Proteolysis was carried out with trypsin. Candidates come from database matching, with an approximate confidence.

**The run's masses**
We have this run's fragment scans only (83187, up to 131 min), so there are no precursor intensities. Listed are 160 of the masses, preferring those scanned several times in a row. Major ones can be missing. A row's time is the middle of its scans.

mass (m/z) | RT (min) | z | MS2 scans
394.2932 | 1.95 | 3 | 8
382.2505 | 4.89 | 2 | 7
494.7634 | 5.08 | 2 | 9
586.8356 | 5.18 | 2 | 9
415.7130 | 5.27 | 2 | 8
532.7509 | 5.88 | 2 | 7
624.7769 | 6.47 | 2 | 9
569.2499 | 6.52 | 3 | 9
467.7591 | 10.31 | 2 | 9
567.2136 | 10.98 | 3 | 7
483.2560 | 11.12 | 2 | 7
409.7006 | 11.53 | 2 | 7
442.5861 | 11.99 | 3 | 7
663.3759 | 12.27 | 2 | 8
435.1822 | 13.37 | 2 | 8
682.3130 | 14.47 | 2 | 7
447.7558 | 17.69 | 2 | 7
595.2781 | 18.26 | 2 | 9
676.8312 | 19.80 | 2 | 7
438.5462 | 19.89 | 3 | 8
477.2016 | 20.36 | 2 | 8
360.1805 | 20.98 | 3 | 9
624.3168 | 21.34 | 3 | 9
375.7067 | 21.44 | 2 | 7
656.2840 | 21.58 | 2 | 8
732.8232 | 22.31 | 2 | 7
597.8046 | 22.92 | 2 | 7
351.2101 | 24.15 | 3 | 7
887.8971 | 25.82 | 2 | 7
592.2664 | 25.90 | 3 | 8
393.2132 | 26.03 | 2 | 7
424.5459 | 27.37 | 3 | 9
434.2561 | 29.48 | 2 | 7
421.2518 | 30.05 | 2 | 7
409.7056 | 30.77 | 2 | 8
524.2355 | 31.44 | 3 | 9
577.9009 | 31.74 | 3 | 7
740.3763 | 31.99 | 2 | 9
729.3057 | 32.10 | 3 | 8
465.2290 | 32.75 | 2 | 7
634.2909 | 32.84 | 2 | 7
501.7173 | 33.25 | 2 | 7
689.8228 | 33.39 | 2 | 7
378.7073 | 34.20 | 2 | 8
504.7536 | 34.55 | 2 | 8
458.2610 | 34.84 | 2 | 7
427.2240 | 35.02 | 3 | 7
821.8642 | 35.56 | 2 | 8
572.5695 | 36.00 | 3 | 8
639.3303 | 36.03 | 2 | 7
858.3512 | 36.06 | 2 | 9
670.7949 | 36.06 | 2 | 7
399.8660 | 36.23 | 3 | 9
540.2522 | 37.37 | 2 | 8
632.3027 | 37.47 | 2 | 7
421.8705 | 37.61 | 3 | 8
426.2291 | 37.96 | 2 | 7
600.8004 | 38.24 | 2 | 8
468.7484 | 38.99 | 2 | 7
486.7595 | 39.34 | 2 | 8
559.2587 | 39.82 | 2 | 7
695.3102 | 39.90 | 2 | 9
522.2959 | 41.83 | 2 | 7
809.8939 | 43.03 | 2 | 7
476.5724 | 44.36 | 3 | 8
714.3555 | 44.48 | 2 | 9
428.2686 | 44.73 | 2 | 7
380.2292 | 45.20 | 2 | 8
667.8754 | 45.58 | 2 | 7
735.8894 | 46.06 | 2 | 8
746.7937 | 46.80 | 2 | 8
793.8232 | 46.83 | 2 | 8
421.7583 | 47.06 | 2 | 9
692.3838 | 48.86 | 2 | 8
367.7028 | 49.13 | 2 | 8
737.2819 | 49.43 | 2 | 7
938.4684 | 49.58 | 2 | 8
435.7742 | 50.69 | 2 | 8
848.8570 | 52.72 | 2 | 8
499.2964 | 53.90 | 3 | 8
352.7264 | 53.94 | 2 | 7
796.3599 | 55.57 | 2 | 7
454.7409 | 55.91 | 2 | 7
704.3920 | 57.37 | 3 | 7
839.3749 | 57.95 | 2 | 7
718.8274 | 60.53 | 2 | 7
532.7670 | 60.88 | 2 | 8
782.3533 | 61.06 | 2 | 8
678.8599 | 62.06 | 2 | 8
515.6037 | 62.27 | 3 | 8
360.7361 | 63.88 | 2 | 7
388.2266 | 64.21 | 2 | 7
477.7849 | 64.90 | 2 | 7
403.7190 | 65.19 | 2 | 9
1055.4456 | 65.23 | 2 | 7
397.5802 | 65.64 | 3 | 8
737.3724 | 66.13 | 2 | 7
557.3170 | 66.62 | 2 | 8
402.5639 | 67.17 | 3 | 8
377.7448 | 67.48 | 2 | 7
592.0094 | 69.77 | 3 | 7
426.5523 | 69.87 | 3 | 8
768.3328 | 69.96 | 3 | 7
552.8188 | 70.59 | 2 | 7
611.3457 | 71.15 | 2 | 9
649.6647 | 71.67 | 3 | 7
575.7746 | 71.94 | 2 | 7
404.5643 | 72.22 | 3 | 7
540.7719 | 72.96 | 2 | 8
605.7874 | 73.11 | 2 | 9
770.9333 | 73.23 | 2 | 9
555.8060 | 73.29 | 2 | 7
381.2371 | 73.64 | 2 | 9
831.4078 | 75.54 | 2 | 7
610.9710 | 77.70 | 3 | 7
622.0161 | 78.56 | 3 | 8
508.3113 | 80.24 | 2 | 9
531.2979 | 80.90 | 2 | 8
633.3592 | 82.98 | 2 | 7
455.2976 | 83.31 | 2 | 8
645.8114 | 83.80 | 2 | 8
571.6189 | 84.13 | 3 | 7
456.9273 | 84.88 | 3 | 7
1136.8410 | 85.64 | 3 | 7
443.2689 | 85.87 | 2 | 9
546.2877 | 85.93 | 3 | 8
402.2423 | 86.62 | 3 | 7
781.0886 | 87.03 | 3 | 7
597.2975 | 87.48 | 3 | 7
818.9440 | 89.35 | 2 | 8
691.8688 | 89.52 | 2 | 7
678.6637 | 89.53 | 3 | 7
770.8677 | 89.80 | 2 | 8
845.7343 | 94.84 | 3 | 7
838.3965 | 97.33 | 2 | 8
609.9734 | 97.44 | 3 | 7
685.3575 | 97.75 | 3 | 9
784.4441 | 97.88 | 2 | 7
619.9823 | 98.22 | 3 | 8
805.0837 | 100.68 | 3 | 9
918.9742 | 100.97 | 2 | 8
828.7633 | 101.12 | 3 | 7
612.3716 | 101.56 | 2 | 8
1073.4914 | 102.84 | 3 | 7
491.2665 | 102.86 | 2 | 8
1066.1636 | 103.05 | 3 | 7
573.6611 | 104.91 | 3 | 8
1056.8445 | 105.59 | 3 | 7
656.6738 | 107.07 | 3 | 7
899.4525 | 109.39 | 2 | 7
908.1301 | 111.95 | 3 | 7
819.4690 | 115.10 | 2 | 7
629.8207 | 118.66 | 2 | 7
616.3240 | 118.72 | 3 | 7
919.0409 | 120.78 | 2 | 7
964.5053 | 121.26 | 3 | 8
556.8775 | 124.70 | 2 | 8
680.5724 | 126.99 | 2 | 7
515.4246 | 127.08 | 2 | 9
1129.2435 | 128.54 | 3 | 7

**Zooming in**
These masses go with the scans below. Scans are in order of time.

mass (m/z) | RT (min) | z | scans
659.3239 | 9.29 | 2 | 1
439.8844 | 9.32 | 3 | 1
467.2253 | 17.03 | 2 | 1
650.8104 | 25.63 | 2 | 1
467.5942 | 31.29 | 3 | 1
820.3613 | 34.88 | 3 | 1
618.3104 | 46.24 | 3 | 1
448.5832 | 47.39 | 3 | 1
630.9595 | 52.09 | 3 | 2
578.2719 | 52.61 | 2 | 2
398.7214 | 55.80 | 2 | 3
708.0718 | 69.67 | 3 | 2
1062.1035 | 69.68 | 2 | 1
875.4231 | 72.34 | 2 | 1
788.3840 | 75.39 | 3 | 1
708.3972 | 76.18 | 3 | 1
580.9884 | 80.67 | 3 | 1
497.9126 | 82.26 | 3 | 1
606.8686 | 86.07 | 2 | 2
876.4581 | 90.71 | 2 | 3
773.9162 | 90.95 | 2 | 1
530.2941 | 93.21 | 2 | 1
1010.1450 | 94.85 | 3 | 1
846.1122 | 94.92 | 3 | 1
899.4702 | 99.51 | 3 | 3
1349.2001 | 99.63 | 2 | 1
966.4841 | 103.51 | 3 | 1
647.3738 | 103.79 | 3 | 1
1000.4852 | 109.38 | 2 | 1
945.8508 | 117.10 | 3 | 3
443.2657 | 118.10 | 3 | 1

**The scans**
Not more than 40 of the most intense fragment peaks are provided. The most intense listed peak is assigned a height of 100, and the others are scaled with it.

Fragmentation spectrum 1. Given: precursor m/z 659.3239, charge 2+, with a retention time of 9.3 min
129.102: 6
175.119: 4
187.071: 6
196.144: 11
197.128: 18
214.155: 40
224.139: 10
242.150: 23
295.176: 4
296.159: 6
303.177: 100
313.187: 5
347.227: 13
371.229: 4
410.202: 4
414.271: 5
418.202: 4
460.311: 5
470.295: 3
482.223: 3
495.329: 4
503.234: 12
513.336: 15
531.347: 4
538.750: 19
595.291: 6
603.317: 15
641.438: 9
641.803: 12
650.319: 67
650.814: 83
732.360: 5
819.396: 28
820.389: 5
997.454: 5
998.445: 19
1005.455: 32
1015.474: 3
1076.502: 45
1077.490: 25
Peaks accounted for: 175.119 is y1 | 303.177 is y2 | 418.202 is y3 | 603.317 is y5 | 732.360 is y6 | 819.396 is y7 | 410.202 is y7^2 | 1005.455 is y9 | 503.234 is y9^2 | 1076.502 is y10 | 538.750 is y10^2 | 595.291 is y11^2 | 242.150 is b2 | 313.187 is b3 | 1015.474 is b10 | 224.139 is b2-18 | 295.176 is b3-18 | 296.159 is b3-17 | 482.223 is b5-17 | 997.454 is b10-18 | 998.445 is b10-17 | 214.155 is a2 | 650.319 is p-18^2 | 650.814 is p-17^2 | 187.071 is GE internal
Candidates:
- QLAGESEGKDQR, 0.99

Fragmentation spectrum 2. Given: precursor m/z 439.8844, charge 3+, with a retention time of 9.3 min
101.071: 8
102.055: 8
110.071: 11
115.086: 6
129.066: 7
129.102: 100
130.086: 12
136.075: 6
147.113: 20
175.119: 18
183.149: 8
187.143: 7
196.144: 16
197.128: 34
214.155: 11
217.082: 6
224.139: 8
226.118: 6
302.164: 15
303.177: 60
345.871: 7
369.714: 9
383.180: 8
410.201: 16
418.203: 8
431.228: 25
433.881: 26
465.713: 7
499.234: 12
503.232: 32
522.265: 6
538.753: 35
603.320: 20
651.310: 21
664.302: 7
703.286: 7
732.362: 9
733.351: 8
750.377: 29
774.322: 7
The same neutral mass as scan 1, at another charge and at about the same time. Recurring here: that scan's y1, y2, y3, y5, y6, y7^2, y9^2 and y10^2.
Peaks accounted for: 175.119 is y1 | 303.177 is y2 | 418.203 is y3 | 603.320 is y5 | 302.164 is y5^2 | 732.362 is y6 | 410.201 is y7^2 | 503.232 is y9^2 | 538.753 is y10^2 | 465.713 is y8-18^2 | 224.139 is b2-18 | 499.234 is b10-18^2 | 101.071 is a1 | 214.155 is a2 | 433.881 is p-18^3 | 129.066 is AG internal | 217.082 is ES internal | 102.055 is imm E
Candidates:
- QLAGESEGKDQR, 0.99

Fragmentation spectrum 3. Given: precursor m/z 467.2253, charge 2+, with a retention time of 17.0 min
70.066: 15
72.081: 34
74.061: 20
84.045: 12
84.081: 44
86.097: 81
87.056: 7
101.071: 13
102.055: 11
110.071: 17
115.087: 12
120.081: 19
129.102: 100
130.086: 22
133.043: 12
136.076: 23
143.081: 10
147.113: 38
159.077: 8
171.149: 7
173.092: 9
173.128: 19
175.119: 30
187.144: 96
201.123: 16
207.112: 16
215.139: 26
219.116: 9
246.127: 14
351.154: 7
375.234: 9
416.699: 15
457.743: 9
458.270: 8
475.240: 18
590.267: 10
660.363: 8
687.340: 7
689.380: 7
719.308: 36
Peaks accounted for: 175.119 is y1 | 475.240 is y3 | 590.267 is y4 | 719.308 is y5 | 416.699 is y6^2 | 215.139 is b2 | 351.154 is y5-18^2 | 74.061 is a1 | 187.144 is a2 | 84.045 is imm E-18 | 86.097 is imm L/I | 102.055 is imm E | 110.071 is imm H | 136.076 is imm Y
Candidates:
- TLEDHYR, 0.98

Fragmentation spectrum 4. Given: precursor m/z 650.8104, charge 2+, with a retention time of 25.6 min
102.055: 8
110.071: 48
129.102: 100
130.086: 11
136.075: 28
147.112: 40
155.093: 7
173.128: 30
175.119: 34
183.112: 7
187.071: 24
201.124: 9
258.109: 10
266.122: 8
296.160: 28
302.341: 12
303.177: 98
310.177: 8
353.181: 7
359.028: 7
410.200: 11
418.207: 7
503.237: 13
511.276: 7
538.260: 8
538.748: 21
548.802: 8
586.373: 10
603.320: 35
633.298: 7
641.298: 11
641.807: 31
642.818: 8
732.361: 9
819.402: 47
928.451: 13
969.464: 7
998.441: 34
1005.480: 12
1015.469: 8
Relative to scan 2, the neutral mass is about 17.03 Da lighter. Shared peaks include scan 2's y1, y2, y3, y5, y6, y7^2, y9^2 and y10^2.
Peaks accounted for: 175.119 is y1 | 303.177 is y2 | 418.207 is y3 | 603.320 is y5 | 732.361 is y6 | 410.200 is y7^2 | 503.237 is y9^2 | 538.748 is y10^2 | 296.160 is b3 | 353.181 is b4 | 998.441 is b10 | 641.807 is p-18^2 | 187.071 is GE internal | 258.109 is AGE internal | 102.055 is imm E
Candidates:
- (pyro)-QLAGESEGKDQR, 0.99

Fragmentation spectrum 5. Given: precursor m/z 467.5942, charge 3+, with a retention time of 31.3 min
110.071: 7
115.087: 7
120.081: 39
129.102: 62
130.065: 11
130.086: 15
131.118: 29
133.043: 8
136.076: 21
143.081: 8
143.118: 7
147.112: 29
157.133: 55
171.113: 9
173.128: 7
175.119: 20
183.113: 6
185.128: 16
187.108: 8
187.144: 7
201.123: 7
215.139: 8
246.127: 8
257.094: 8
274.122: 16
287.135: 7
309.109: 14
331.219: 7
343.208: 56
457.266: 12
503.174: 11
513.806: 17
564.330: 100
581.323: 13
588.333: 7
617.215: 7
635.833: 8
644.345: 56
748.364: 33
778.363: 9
Peaks accounted for: 175.119 is y1 | 331.219 is y2 | 343.208 is y5^2 | 457.266 is y7^2 | 513.806 is y8^2 | 564.330 is y9^2 | 644.345 is y10^2 | 274.122 is b2 | 635.833 is y10-17^2 | 246.127 is a2 | 133.043 is imm C(cam)
Candidates:
- LC(cam)TLLDKPERR, 0.50
- IC(cam)TLLDKPERR, 0.50

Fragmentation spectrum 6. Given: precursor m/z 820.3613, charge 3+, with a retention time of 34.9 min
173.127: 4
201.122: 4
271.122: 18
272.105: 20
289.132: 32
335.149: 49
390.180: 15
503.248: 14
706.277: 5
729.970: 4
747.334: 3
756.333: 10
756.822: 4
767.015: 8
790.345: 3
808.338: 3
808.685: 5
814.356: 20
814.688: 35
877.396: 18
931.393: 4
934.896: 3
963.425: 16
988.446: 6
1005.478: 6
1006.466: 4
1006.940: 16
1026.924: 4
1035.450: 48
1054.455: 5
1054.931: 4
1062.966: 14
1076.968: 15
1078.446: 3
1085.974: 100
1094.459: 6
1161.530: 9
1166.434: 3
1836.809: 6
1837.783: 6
Peaks accounted for: 335.149 is y2 | 503.248 is y8^2 | 756.333 is y12^2 | 877.396 is y14^2 | 963.425 is y16^2 | 1006.940 is y17^2 | 1035.450 is y18^2 | 1085.974 is y19^2 | 767.015 is y20^3 | 289.132 is b2 | 390.180 is b3 | 706.277 is b7 | 1062.966 is b19^2 | 747.334 is y12-18^2 | 1076.968 is y19-18^2 | 271.122 is b2-18 | 272.105 is b2-17 | 1054.455 is b19-17^2 | 814.356 is p-18^3 | 814.688 is p-17^3
Candidates:
- C(cam)KTGSGDIENYNDATQVRDC(cam)R, 0.90

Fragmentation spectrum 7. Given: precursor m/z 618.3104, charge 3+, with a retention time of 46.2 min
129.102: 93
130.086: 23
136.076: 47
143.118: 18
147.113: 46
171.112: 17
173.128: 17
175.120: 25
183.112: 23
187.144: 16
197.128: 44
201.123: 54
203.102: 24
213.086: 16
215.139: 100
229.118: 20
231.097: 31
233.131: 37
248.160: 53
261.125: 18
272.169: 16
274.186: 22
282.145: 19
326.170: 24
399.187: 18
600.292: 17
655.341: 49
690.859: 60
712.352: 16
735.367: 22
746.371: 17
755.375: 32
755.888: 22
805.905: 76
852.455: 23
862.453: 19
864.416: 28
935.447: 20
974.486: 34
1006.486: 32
Peaks accounted for: 147.113 is y1 | 248.160 is y2 | 655.341 is y11^2 | 690.859 is y12^2 | 755.375 is y13^2 | 805.905 is y14^2 | 862.453 is y15^2 | 129.102 is y1-18 | 130.086 is y1-17 | 746.371 is y13-18^2 | 326.170 is b3-18 | 215.139 is a2 | 173.128 is VT-28 internal | 183.112 is VT-18 internal | 201.123 is VT internal | 203.102 is TE-28 internal | 213.086 is TE-18 internal | 229.118 is DL internal | 231.097 is TE internal | 136.076 is imm Y
Candidates:
- EITEASQNKYNDLVTK, 0.90

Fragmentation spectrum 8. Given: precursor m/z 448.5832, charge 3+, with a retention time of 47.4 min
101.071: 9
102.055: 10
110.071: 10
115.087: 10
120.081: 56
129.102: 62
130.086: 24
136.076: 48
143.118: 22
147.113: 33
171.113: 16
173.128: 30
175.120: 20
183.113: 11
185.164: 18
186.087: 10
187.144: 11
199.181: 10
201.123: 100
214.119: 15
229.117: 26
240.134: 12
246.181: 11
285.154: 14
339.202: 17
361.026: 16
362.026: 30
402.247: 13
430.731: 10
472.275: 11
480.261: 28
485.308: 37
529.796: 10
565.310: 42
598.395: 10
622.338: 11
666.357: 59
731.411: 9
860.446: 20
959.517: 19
Peaks accounted for: 147.113 is y1 | 731.411 is y6 | 860.446 is y7 | 430.731 is y7^2 | 959.517 is y8 | 480.261 is y8^2 | 529.796 is y9^2 | 565.310 is y10^2 | 622.338 is y11^2 | 214.119 is b2 | 285.154 is b3 | 129.102 is y1-18 | 130.086 is y1-17 | 102.055 is imm E
Candidates:
- VNAVVEELRGEK with an M+1 precursor, 0.99

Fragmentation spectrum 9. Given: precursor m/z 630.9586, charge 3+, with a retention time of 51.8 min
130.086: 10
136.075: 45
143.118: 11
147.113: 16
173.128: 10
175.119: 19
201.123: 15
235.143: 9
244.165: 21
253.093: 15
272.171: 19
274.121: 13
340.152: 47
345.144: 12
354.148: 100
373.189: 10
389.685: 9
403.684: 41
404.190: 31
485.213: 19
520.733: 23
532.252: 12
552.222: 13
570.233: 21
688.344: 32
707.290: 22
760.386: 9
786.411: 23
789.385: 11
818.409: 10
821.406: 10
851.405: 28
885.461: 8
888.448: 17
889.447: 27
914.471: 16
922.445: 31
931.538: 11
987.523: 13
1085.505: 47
Peaks accounted for: 147.113 is y1 | 244.165 is y2 | 404.190 is y3 | 532.252 is y4 | 688.344 is y6 | 851.405 is y7 | 922.445 is y8 | 1085.505 is y9 | 253.093 is b2 | 570.233 is b5 | 707.290 is b6 | 354.148 is b6^2 | 403.684 is b7^2 | 485.213 is b8^2 | 520.733 is b9^2 | 130.086 is y1-17 | 552.222 is b5-18 | 345.144 is b6-18^2 | 136.075 is imm Y
Candidates:
- HDVMSHVYAYGVQC(cam)PK, 0.99

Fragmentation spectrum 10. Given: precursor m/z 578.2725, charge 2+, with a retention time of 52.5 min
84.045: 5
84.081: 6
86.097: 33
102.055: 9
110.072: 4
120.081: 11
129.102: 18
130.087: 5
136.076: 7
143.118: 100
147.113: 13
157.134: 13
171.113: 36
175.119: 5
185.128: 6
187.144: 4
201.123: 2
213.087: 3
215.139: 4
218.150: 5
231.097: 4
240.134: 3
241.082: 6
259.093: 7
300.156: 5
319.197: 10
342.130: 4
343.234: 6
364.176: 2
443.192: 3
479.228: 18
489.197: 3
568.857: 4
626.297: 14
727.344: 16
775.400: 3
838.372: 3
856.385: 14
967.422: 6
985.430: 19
Peaks accounted for: no ion series assigned
Candidates: not identified

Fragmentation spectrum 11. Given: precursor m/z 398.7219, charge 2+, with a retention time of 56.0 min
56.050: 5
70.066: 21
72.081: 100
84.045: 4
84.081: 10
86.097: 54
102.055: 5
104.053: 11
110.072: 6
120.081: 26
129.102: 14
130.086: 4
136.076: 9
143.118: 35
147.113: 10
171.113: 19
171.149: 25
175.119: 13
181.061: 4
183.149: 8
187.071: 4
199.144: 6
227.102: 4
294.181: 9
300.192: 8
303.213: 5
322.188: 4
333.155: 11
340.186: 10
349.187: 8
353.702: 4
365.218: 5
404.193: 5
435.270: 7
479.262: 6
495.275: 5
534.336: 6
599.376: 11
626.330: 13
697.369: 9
Peaks accounted for: 147.113 is y1 | 294.181 is y2 | 365.218 is y3 | 479.262 is y4 | 626.330 is y5 | 697.369 is y6 | 349.187 is y6^2 | 171.113 is b2 | 129.102 is y1-18 | 130.086 is y1-17 | 143.118 is a2 | 333.155 is AFN internal | 404.193 is AFNA internal | 72.081 is imm V | 84.081 is imm K-17 | 120.081 is imm F
Candidates:
- VAFNAFK, 0.99

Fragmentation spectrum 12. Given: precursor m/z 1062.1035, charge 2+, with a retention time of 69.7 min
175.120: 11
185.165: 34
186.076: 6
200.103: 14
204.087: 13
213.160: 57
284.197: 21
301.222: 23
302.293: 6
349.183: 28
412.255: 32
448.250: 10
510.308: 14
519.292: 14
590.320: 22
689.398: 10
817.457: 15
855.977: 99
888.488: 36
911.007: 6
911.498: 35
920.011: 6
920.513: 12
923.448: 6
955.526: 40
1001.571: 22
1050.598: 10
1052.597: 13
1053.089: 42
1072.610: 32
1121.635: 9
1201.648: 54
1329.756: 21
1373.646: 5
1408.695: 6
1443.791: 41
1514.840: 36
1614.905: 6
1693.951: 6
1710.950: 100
Peaks accounted for: 175.120 is y1 | 349.183 is y3 | 448.250 is y4 | 519.292 is y5 | 590.320 is y6 | 689.398 is y7 | 817.457 is y8 | 888.488 is y9 | 1001.571 is y10 | 1072.610 is y11 | 1201.648 is y12 | 1329.756 is y13 | 1443.791 is y14 | 1514.840 is y15 | 1710.950 is y17 | 855.977 is y17^2 | 920.011 is y18^2 | 955.526 is y19^2 | 213.160 is b2 | 284.197 is b3 | 412.255 is b4 | 1050.598 is b10 | 1121.635 is b11 | 1693.951 is y17-17 | 911.007 is y18-18^2 | 911.498 is y18-17^2 | 185.165 is a2 | 1052.597 is p-18^2 | 1053.089 is p-17^2 | 200.103 is AQ internal | 920.513 is y18^2 iso1
Candidates:
- VIAQPVANKEAIAQVAAVSSR with an M+1 precursor, 0.99

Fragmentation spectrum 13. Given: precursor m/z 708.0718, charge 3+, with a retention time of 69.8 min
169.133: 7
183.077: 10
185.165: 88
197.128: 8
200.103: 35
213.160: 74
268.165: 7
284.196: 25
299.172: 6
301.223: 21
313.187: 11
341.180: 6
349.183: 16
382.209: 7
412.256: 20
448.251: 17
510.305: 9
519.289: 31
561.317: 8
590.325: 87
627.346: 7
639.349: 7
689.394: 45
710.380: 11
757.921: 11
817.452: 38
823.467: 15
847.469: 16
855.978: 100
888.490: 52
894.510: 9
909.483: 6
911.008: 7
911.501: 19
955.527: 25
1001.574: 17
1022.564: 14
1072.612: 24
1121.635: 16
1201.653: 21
Peaks accounted for: 349.183 is y3 | 448.251 is y4 | 519.289 is y5 | 590.325 is y6 | 689.394 is y7 | 817.452 is y8 | 888.490 is y9 | 1001.574 is y10 | 1072.612 is y11 | 1201.653 is y12 | 757.921 is y15^2 | 855.978 is y17^2 | 955.527 is y19^2 | 213.160 is b2 | 284.196 is b3 | 412.256 is b4 | 1121.635 is b11 | 561.317 is b11^2 | 847.469 is y17-17^2 | 911.008 is y18-18^2 | 911.501 is y18-17^2 | 185.165 is a2 | 169.133 is PV-28 internal | 197.128 is PV internal | 200.103 is AQ internal | 268.165 is PVA internal | 299.172 is AQV internal | 313.187 is IAQ internal | 382.209 is PVAN internal | 510.305 is PVANK internal | 639.349 is PVANKE internal
Candidates:
- VIAQPVANKEAIAQVAAVSSR, 0.99

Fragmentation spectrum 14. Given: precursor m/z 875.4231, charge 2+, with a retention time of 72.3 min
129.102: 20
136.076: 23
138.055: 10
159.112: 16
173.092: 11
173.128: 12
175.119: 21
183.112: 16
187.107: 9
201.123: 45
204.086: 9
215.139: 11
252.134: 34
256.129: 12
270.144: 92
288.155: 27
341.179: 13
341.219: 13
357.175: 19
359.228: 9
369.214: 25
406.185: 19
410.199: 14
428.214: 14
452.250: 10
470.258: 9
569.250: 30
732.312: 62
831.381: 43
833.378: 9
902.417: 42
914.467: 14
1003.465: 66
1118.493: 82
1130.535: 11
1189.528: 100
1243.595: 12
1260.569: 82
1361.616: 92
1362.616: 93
Peaks accounted for: no ion series assigned
Candidates: unknown
Some peaks fit a peptide that may have been co-isolated: LSSVTAADTAVYYC(cam)AR [z=2] - 175.119 is y1 | 201.123 is b2 | 288.155 is b3 | 406.185 is y3 | 569.250 is y4 | 732.312 is y5 | 831.381 is y6 | 902.417 is y7 | 1003.465 is y8 | 1118.493 is y9 | 1189.528 is y10 | 1260.569 is y11 | 1361.616 is y12

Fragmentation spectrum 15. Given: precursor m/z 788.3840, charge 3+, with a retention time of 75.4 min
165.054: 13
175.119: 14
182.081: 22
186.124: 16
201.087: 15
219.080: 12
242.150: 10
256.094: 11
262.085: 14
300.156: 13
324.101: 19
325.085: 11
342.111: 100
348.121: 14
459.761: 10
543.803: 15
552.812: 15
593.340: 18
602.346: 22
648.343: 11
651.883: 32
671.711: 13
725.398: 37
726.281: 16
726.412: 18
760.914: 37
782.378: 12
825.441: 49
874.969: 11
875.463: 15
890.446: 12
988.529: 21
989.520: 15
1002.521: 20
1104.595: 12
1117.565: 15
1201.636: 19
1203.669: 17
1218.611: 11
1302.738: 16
Peaks accounted for: 182.081 is y1 | 342.111 is y2 | 242.150 is b3 | 459.761 is b9^2 | 552.812 is b11^2 | 1203.669 is b12 | 602.346 is b12^2 | 1302.738 is b13 | 651.883 is b13^2 | 725.398 is b14^2 | 760.914 is b15^2 | 825.441 is b16^2 | 874.969 is b17^2 | 324.101 is y2-18 | 543.803 is b11-18^2 | 593.340 is b12-18^2 | 1002.521 is b20-18^2 | 782.378 is p-18^3 | 186.124 is GK internal | 201.087 is AE internal | 219.080 is M(ox)A internal | 262.085 is TC(cam) internal | 300.156 is AEV internal | 348.121 is M(ox)AE internal | 648.343 is PTHVNV internal | 875.463 is b17^2 iso1
Candidates:
- LAGKPTHVNVSVVM(ox)AEVDGTC(cam)Y, 0.99

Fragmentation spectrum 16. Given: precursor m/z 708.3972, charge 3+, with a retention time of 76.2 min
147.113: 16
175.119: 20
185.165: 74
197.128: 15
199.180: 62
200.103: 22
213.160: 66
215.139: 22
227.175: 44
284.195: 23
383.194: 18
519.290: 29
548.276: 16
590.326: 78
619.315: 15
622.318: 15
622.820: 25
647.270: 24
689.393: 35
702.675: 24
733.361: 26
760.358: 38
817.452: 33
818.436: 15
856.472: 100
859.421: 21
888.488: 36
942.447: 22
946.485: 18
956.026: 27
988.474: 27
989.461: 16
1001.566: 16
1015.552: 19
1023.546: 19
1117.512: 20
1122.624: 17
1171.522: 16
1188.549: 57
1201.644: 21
Compared with scan 13, this peptide measures about 0.98 Da heavier. Recurring here: that scan's b3, y5, y6, y7, y8, y9, y10 and y12. Shifted by that mass, divided by the ion's charge: that scan's b11 to 1122.624, y17^2 to 856.472, y19^2 to 956.026.
Peaks accounted for: 175.119 is y1 | 519.290 is y5 | 590.326 is y6 | 689.393 is y7 | 817.452 is y8 | 888.488 is y9 | 1001.566 is y10 | 1201.644 is y12 | 856.472 is y17^2 | 956.026 is y19^2 | 213.160 is b2 | 284.195 is b3 | 1122.624 is b11 | 185.165 is a2 | 197.128 is PV internal | 200.103 is AQ internal | 383.194 is PVAN(deam) internal
Candidates:
- VIAQPVAN(deam)KEAIAQVAAVSSR, 0.90

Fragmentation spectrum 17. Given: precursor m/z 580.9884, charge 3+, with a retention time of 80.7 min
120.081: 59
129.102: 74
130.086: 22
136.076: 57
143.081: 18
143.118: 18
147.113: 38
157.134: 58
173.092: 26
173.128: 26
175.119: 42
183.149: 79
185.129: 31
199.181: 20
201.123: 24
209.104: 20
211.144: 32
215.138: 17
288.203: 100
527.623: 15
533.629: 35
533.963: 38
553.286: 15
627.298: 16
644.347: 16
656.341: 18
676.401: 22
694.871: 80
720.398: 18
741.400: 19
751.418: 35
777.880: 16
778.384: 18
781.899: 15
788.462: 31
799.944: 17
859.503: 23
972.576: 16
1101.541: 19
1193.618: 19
Peaks accounted for: 175.119 is y1 | 288.203 is y2 | 788.462 is y7 | 859.503 is y8 | 972.576 is y9 | 644.347 is y12^2 | 694.871 is y13^2 | 751.418 is y14^2 | 799.944 is y15^2 | 533.629 is y15^3 | 143.081 is b2 | 627.298 is PLTDAE internal | 533.963 is y15^3 iso1
Candidates:
- AAPLTDAELASGKLDLR, 0.99

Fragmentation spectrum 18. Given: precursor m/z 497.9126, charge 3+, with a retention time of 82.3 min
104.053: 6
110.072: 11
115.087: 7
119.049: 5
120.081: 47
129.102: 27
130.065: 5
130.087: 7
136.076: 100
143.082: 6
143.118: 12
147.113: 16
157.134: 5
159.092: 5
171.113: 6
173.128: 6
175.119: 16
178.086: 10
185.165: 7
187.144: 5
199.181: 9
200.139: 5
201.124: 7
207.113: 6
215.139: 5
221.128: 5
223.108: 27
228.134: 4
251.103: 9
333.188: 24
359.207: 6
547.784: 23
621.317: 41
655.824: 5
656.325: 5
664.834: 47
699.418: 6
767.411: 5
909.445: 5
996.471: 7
Peaks accounted for: 175.119 is y1 | 333.188 is y3 | 359.207 is y6^2 | 547.784 is y9^2 | 621.317 is y10^2 | 664.834 is y11^2 | 251.103 is b2 | 655.824 is y11-18^2 | 656.325 is y11-17^2 | 223.108 is a2 | 120.081 is imm F | 136.076 is imm Y
Candidates:
- YSFTFELRDTGR, 0.99

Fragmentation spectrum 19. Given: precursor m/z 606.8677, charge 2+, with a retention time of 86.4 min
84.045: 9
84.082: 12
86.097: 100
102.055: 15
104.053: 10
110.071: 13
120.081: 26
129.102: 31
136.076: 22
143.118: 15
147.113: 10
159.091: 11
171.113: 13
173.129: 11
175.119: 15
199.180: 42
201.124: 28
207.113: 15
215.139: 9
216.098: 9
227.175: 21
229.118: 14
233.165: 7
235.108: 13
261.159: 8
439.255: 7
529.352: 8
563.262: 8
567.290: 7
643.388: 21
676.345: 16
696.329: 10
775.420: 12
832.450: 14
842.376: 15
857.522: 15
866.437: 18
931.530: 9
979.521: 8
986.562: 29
Peaks accounted for: 175.119 is y1 | 643.388 is y5 | 857.522 is y7 | 986.562 is y8 | 227.175 is b2 | 439.255 is b4-18 | 199.180 is a2 | 84.045 is imm E-18 | 86.097 is imm L/I | 102.055 is imm E
Candidates:
- IIETIIQINR, 0.90

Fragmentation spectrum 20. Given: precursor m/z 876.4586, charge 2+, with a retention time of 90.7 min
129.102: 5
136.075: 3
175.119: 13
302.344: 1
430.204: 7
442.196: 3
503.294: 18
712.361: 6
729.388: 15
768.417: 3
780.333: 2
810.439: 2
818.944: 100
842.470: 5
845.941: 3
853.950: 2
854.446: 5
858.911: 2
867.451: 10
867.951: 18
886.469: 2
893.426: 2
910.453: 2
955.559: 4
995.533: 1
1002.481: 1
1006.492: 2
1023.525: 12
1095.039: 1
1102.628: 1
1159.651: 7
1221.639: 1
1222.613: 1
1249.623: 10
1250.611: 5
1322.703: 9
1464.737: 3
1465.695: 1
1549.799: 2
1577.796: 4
Peaks accounted for: 175.119 is y1 | 503.294 is y4 | 729.388 is y6 | 842.470 is y7 | 955.559 is y8 | 1102.628 is y9 | 1159.651 is y10 | 1322.703 is y11 | 768.417 is y13^2 | 818.944 is y14^2 | 430.204 is b4 | 910.453 is b8 | 1023.525 is b9 | 1249.623 is b11 | 1577.796 is b14 | 712.361 is y6-17 | 810.439 is y14-17^2 | 780.333 is b7-17 | 893.426 is b8-17 | 1006.492 is b9-17 | 995.533 is a9 | 1549.799 is a14 | 867.451 is p-18^2 | 867.951 is p-17^2 | 442.196 is PESQ internal | 136.075 is imm Y
Candidates:
- DTGRYGFLLPESQIR, 0.99

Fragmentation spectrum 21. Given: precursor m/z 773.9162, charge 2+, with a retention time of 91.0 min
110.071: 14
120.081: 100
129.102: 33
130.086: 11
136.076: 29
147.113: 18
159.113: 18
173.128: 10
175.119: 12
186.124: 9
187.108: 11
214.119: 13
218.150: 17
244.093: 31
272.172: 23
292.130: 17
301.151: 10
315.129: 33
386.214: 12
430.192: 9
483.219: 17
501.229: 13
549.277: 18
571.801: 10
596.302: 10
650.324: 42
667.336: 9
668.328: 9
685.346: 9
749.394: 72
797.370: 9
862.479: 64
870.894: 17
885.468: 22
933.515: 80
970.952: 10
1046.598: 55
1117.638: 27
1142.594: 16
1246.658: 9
Peaks accounted for: 175.119 is y1 | 272.172 is y2 | 386.214 is y3 | 549.277 is y4 | 650.324 is y5 | 749.394 is y6 | 862.479 is y7 | 933.515 is y8 | 1046.598 is y9 | 1117.638 is y10 | 187.108 is b2 | 301.151 is b3 | 430.192 is b4 | 501.229 is b5 | 685.346 is b7 | 483.219 is b5-18 | 596.302 is b6-18 | 667.336 is b7-18 | 668.328 is b7-17 | 159.113 is a2 | 186.124 is VN-28 internal | 214.119 is VN internal | 244.093 is NE internal | 315.129 is NEA internal | 136.076 is imm Y
Candidates:
- SVNEALAIVTYNPR, 0.99

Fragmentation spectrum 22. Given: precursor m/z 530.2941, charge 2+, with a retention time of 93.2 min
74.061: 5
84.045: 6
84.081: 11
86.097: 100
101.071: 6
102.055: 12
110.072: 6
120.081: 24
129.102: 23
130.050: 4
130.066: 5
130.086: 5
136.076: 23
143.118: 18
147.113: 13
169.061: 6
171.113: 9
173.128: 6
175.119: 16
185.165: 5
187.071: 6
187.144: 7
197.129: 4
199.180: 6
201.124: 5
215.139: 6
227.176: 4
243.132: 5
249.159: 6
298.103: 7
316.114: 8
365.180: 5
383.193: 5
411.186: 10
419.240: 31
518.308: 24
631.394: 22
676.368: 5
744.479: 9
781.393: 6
Peaks accounted for: 175.119 is y1 | 419.240 is y3 | 518.308 is y4 | 631.394 is y5 | 744.479 is y6 | 187.071 is b2 | 316.114 is b3 | 169.061 is b2-18 | 298.103 is b3-18 | 411.186 is b4-18 | 102.055 is a1 | 197.129 is VP internal | 199.180 is LL-28 internal | 215.139 is EL-28 internal | 227.176 is LL internal | 243.132 is EL internal | 84.045 is imm E-18 | 86.097 is imm L/I | 120.081 is imm F
Candidates:
- EGELLVPFR, 0.99

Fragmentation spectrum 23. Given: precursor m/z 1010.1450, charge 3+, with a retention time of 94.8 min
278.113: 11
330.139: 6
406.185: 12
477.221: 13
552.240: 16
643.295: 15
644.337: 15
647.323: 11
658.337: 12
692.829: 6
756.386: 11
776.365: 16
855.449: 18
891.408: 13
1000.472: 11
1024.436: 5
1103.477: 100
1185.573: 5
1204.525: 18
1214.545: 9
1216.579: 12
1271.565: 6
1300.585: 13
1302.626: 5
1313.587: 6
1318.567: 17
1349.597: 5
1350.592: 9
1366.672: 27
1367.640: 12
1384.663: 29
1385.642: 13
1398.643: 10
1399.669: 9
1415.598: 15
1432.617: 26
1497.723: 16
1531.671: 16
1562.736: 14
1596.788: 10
Peaks accounted for: 406.185 is y3 | 477.221 is y4 | 647.323 is y6 | 776.365 is y7 | 891.408 is y8 | 1103.477 is y10 | 552.240 is y10^2 | 1204.525 is y11 | 1318.567 is y12 | 1432.617 is y13 | 1531.671 is y14 | 643.295 is b7 | 756.386 is b8 | 855.449 is b9 | 1214.545 is b12 | 1271.565 is b13 | 1384.663 is b14 | 692.829 is b14^2 | 1497.723 is b15 | 1596.788 is b16 | 1415.598 is y13-17 | 1313.587 is y25-17^2 | 1366.672 is b14-18 | 1367.640 is b14-17 | 330.139 is NNT internal
Candidates:
- AKDAGAELVDDEGLIVNNTPDDEGLAAC(cam)R, 0.99

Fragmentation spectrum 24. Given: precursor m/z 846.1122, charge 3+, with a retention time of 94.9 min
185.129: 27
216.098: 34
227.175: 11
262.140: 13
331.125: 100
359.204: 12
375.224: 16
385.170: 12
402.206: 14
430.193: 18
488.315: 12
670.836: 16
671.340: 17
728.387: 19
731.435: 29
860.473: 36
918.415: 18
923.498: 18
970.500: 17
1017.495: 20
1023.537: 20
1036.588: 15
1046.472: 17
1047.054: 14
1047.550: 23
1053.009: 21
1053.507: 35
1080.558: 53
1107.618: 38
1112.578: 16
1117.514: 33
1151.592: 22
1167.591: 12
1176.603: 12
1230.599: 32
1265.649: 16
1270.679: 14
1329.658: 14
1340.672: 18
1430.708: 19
Peaks accounted for: 262.140 is y2 | 375.224 is y3 | 488.315 is y4 | 731.435 is y7 | 860.473 is y8 | 1023.537 is y9 | 1080.558 is y10 | 1151.592 is y11 | 1265.649 is y12 | 1047.054 is y19^2 | 185.129 is b2 | 923.498 is b8 | 1036.588 is b9 | 1107.618 is b10 | 1270.679 is b11 | 728.387 is b13^2 | 1167.591 is y21-17^2 | 227.175 is II internal | 1047.550 is y19^2 iso1
Candidates:
- ALEEPVRQIAYNAGYEGSVIIDK with an M+1 precursor, 0.99

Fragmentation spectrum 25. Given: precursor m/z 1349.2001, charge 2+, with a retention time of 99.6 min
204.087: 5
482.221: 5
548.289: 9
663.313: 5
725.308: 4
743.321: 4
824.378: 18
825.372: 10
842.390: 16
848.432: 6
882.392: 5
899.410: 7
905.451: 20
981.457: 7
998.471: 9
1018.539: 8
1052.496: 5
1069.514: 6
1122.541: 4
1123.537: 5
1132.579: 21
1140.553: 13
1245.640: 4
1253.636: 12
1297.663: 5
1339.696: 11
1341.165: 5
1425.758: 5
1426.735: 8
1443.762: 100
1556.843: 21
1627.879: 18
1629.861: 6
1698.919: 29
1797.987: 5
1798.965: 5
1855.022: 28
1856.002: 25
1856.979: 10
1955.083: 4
Peaks accounted for: 548.289 is y4 | 663.313 is y5 | 848.432 is y7 | 905.451 is y8 | 1018.539 is y9 | 1132.579 is y10 | 1443.762 is y13 | 1556.843 is y14 | 1627.879 is y15 | 1698.919 is y16 | 1797.987 is y17 | 1855.022 is y18 | 743.321 is b7 | 842.390 is b8 | 899.410 is b9 | 998.471 is b10 | 1069.514 is b11 | 1140.553 is b12 | 1253.636 is b13 | 1425.758 is y13-18 | 1426.735 is y13-17 | 482.221 is b5-18 | 725.308 is b7-18 | 824.378 is b8-18 | 882.392 is b9-17 | 981.457 is b10-17 | 1052.496 is b11-17 | 1122.541 is b12-18 | 1339.696 is p-18^2 | 1123.537 is b12-18 iso1
Candidates:
- EALGEENVGVAALPTINIGGKDC(cam)QLK with an M+1 precursor, 0.99

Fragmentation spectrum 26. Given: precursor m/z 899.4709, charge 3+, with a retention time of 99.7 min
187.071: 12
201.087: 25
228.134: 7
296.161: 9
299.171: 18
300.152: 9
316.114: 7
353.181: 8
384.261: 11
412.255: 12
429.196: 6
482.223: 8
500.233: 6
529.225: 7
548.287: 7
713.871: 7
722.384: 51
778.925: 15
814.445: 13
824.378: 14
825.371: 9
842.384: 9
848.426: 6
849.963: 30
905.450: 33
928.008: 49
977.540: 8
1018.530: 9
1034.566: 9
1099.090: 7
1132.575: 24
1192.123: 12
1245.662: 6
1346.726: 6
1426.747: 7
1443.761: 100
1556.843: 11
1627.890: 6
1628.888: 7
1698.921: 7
Peaks accounted for: 548.287 is y4 | 848.426 is y7 | 905.450 is y8 | 1018.530 is y9 | 1132.575 is y10 | 1245.662 is y11 | 1443.761 is y13 | 722.384 is y13^2 | 1556.843 is y14 | 778.925 is y14^2 | 1627.890 is y15 | 814.445 is y15^2 | 1698.921 is y16 | 849.963 is y16^2 | 928.008 is y18^2 | 977.540 is y19^2 | 1034.566 is y20^2 | 1099.090 is y21^2 | 1192.123 is y23^2 | 201.087 is b2 | 500.233 is b5 | 842.384 is b8 | 1426.747 is y13-17 | 713.871 is y13-17^2 | 296.161 is b3-18 | 353.181 is b4-18 | 482.223 is b5-18 | 824.378 is b8-18 | 825.371 is b8-17 | 187.071 is GE internal | 228.134 is IN internal | 299.171 is GVAA internal | 300.152 is LGE internal | 316.114 is GEE internal | 429.196 is LGEE internal | 1628.888 is y15 iso1
Candidates:
- EALGEENVGVAALPTINIGGKDC(cam)QLK, 0.99

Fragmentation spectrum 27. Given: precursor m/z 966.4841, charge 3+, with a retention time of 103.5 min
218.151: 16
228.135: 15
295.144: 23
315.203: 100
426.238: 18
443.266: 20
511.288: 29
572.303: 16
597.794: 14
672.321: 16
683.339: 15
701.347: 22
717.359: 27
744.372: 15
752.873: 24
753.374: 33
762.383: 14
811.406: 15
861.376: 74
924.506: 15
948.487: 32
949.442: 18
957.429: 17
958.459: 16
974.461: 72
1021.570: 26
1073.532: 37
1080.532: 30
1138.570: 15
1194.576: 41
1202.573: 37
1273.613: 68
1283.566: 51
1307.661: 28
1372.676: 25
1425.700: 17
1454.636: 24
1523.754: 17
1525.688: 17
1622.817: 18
Peaks accounted for: 218.151 is y2 | 315.203 is y3 | 443.266 is y4 | 572.303 is y5 | 701.347 is y6 | 861.376 is y7 | 974.461 is y8 | 1073.532 is y9 | 1202.573 is y10 | 1273.613 is y11 | 1372.676 is y12 | 1080.532 is b10 | 1194.576 is b12 | 597.794 is b12^2 | 1307.661 is b13 | 811.406 is b17^2 | 426.238 is y4-17 | 683.339 is y6-18 | 957.429 is y8-17 | 1425.700 is y13-18 | 948.487 is b9-18 | 717.359 is b15-18^2 | 752.873 is b16-18^2 | 228.135 is IN internal | 753.374 is b16-18^2 iso1
Candidates:
- AVTVEEHSINGGLGSAVAEVLC(cam)EEQPAK with an M+3 precursor, 0.99

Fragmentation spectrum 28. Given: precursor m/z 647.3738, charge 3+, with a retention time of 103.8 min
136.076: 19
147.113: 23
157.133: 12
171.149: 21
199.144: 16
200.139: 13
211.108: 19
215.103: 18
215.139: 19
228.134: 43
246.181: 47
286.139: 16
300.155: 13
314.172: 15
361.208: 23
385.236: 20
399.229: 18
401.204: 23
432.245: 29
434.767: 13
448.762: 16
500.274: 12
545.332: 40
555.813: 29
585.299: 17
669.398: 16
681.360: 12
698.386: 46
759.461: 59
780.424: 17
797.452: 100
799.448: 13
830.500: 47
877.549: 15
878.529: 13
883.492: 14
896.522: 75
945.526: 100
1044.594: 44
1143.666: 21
Peaks accounted for: 147.113 is y1 | 246.181 is y2 | 361.208 is y3 | 432.245 is y4 | 545.332 is y5 | 759.461 is y7 | 830.500 is y8 | 945.526 is y9 | 1044.594 is y10 | 1143.666 is y11 | 228.134 is b2 | 585.299 is b5 | 698.386 is b6 | 797.452 is b7 | 399.229 is b7^2 | 896.522 is b8 | 448.762 is b8^2 | 555.813 is b10^2 | 211.108 is b2-17 | 681.360 is b6-17 | 780.424 is b7-17 | 200.139 is a2 | 171.149 is VV-28 internal | 199.144 is VV internal | 215.103 is VD internal | 215.139 is LT internal | 286.139 is VDA internal | 300.155 is DAL internal | 314.172 is VVD internal | 401.204 is DALT internal
Candidates:
- VQDNKLVVVDALTLADVK, 0.99

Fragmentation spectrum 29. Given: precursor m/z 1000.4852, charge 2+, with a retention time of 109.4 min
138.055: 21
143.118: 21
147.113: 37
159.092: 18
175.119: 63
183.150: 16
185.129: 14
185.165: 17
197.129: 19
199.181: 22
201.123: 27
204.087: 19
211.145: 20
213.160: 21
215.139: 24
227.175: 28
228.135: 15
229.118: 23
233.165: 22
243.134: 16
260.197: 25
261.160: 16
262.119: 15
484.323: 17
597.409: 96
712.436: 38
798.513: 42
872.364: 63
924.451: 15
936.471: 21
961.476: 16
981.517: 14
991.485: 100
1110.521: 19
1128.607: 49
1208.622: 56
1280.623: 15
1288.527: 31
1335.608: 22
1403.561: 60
Peaks accounted for: 175.119 is y1 | 484.323 is y4 | 597.409 is y5 | 712.436 is y6 | 1128.607 is y10 | 243.134 is b2 | 872.364 is b7 | 1288.527 is b11 | 1403.561 is b12 | 215.139 is a2 | 991.485 is p-18^2 | 183.150 is IP-28 internal | 185.165 is VI-28 internal | 197.129 is PV internal | 199.181 is LL-28 internal | 201.123 is LS internal | 211.145 is IP internal | 213.160 is VI internal | 227.175 is LL internal | 229.118 is DI internal
Candidates:
- ELLSEYDFPGDDIPVIR plus a sodium ion in place of a proton (+21.982 Da), site not determined, 0.40
- anything else, 0.60

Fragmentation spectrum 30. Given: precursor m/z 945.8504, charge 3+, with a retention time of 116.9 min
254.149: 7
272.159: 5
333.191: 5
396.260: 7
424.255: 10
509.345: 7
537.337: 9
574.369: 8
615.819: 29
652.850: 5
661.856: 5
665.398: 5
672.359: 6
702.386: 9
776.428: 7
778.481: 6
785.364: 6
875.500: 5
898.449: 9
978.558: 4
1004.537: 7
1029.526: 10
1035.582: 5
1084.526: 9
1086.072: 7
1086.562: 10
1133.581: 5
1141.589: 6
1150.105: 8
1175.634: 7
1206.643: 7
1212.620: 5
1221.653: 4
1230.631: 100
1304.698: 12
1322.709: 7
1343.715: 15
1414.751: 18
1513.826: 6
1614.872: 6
Peaks accounted for: 333.191 is y2 | 574.369 is y4 | 776.428 is y6 | 875.500 is y7 | 1004.537 is y8 | 1133.581 is y9 | 1230.631 is y10 | 615.819 is y10^2 | 1343.715 is y11 | 672.359 is y11^2 | 1414.751 is y12 | 1513.826 is y13 | 1614.872 is y14 | 1029.526 is y18^2 | 1086.072 is y19^2 | 1150.105 is y20^2 | 1206.643 is y21^2 | 1304.698 is y23^2 | 424.255 is b5 | 537.337 is b6 | 665.398 is b7 | 778.481 is b8 | 978.558 is b10 | 1035.582 is b11 | 1221.653 is b12 | 1322.709 is b13 | 1212.620 is y10-18 | 1141.589 is y20-17^2 | 396.260 is a5 | 509.345 is a6 | 254.149 is GPV internal | 272.159 is TVA internal
Candidates:
- GLGPVLQIAEGWTVALPEEVSDKLWK, 0.99

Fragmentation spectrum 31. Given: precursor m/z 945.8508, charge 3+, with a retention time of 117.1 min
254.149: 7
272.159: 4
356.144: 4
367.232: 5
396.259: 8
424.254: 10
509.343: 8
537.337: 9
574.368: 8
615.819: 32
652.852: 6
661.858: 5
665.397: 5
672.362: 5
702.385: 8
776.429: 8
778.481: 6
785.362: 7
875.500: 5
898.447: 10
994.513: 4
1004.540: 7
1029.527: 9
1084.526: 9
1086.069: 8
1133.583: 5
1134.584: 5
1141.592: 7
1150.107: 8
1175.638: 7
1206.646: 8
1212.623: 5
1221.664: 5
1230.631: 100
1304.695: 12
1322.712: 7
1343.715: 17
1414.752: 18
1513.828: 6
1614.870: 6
Same precursor as scan 30 and at about the same time. Recurring here: scan 30's y12, y13, y14, y18^2, y19^2, y20^2, y21^2 and y23^2.
Peaks accounted for: 574.368 is y4 | 776.429 is y6 | 875.500 is y7 | 1004.540 is y8 | 1133.583 is y9 | 1230.631 is y10 | 615.819 is y10^2 | 1343.715 is y11 | 672.362 is y11^2 | 1414.752 is y12 | 1513.828 is y13 | 1614.870 is y14 | 1029.527 is y18^2 | 1086.069 is y19^2 | 1150.107 is y20^2 | 1206.646 is y21^2 | 1304.695 is y23^2 | 424.254 is b5 | 537.337 is b6 | 665.397 is b7 | 778.481 is b8 | 1221.664 is b12 | 1322.712 is b13 | 1212.623 is y10-18 | 1141.592 is y20-17^2 | 396.259 is a5 | 509.343 is a6 | 254.149 is GPV internal | 272.159 is TVA internal | 356.144 is PEE internal | 367.232 is LGPV internal | 1134.584 is y9 iso1
Candidates:
- GLGPVLQIAEGWTVALPEEVSDKLWK, 0.99

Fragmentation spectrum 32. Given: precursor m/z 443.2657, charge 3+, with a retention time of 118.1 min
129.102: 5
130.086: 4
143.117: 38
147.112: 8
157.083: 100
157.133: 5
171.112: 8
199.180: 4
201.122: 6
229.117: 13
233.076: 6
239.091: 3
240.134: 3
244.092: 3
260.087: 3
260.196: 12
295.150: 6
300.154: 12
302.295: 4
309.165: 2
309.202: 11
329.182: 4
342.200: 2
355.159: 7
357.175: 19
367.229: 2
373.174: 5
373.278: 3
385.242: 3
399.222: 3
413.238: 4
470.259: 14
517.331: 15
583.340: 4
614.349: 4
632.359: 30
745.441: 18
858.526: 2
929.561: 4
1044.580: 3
Peaks accounted for: 147.112 is y1 | 260.196 is y2 | 373.278 is y3 | 517.331 is y5 | 632.359 is y6 | 745.441 is y7 | 858.526 is y8 | 929.561 is y9 | 1044.580 is y10 | 171.112 is b2 | 399.222 is b4 | 470.259 is b5 | 583.340 is b6 | 129.102 is y1-18 | 130.086 is y1-17 | 614.349 is y6-18 | 143.117 is a2 | 201.122 is SI internal | 229.117 is ID internal | 260.087 is DGS internal | 300.154 is IDA internal | 342.200 is IID internal | 413.238 is IIDA internal
Candidates:
- GIIDAILDGSILK, 0.99

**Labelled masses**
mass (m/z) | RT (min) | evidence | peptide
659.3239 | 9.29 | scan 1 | QLAGESEGKDQR
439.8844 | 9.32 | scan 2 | QLAGESEGKDQR
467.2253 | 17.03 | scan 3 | TLEDHYR
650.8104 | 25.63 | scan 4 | (pyro)-QLAGESEGKDQR
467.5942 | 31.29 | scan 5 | LC(cam)TLLDKPERR (I or L uncertain)
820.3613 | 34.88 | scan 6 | C(cam)KTGSGDIENYNDATQVRDC(cam)R
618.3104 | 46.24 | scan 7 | EITEASQNKYNDLVTK
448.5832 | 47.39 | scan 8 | VNAVVEELRGEK with an M+1 precursor
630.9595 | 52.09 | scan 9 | HDVMSHVYAYGVQC(cam)PK
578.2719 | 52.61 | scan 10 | unknown
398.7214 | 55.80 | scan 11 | VAFNAFK
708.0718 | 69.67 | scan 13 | VIAQPVANKEAIAQVAAVSSR
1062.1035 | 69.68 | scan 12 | VIAQPVANKEAIAQVAAVSSR with an M+1 precursor
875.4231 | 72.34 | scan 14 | unknown
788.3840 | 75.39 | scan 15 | LAGKPTHVNVSVVM(ox)AEVDGTC(cam)Y
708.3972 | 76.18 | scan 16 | VIAQPVAN(deam)KEAIAQVAAVSSR
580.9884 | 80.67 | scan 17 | AAPLTDAELASGKLDLR
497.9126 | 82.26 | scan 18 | YSFTFELRDTGR
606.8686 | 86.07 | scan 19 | IIETIIQINR
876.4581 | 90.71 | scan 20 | DTGRYGFLLPESQIR
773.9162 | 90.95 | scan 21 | SVNEALAIVTYNPR
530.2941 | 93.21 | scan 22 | EGELLVPFR
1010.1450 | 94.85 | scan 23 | AKDAGAELVDDEGLIVNNTPDDEGLAAC(cam)R
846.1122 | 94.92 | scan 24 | ALEEPVRQIAYNAGYEGSVIIDK with an M+1 precursor
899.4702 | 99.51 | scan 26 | EALGEENVGVAALPTINIGGKDC(cam)QLK
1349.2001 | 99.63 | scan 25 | EALGEENVGVAALPTINIGGKDC(cam)QLK with an M+1 precursor
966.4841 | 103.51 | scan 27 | AVTVEEHSINGGLGSAVAEVLC(cam)EEQPAK with an M+3 precursor
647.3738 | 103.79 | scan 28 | VQDNKLVVVDALTLADVK
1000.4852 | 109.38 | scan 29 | ELLSEYDFPGDDIPVIR + a sodium ion in place of a proton (+21.982 Da) (site open) (only a guess)
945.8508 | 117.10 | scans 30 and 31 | GLGPVLQIAEGWTVALPEEVSDKLWK
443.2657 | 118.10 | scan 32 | GIIDAILDGSILK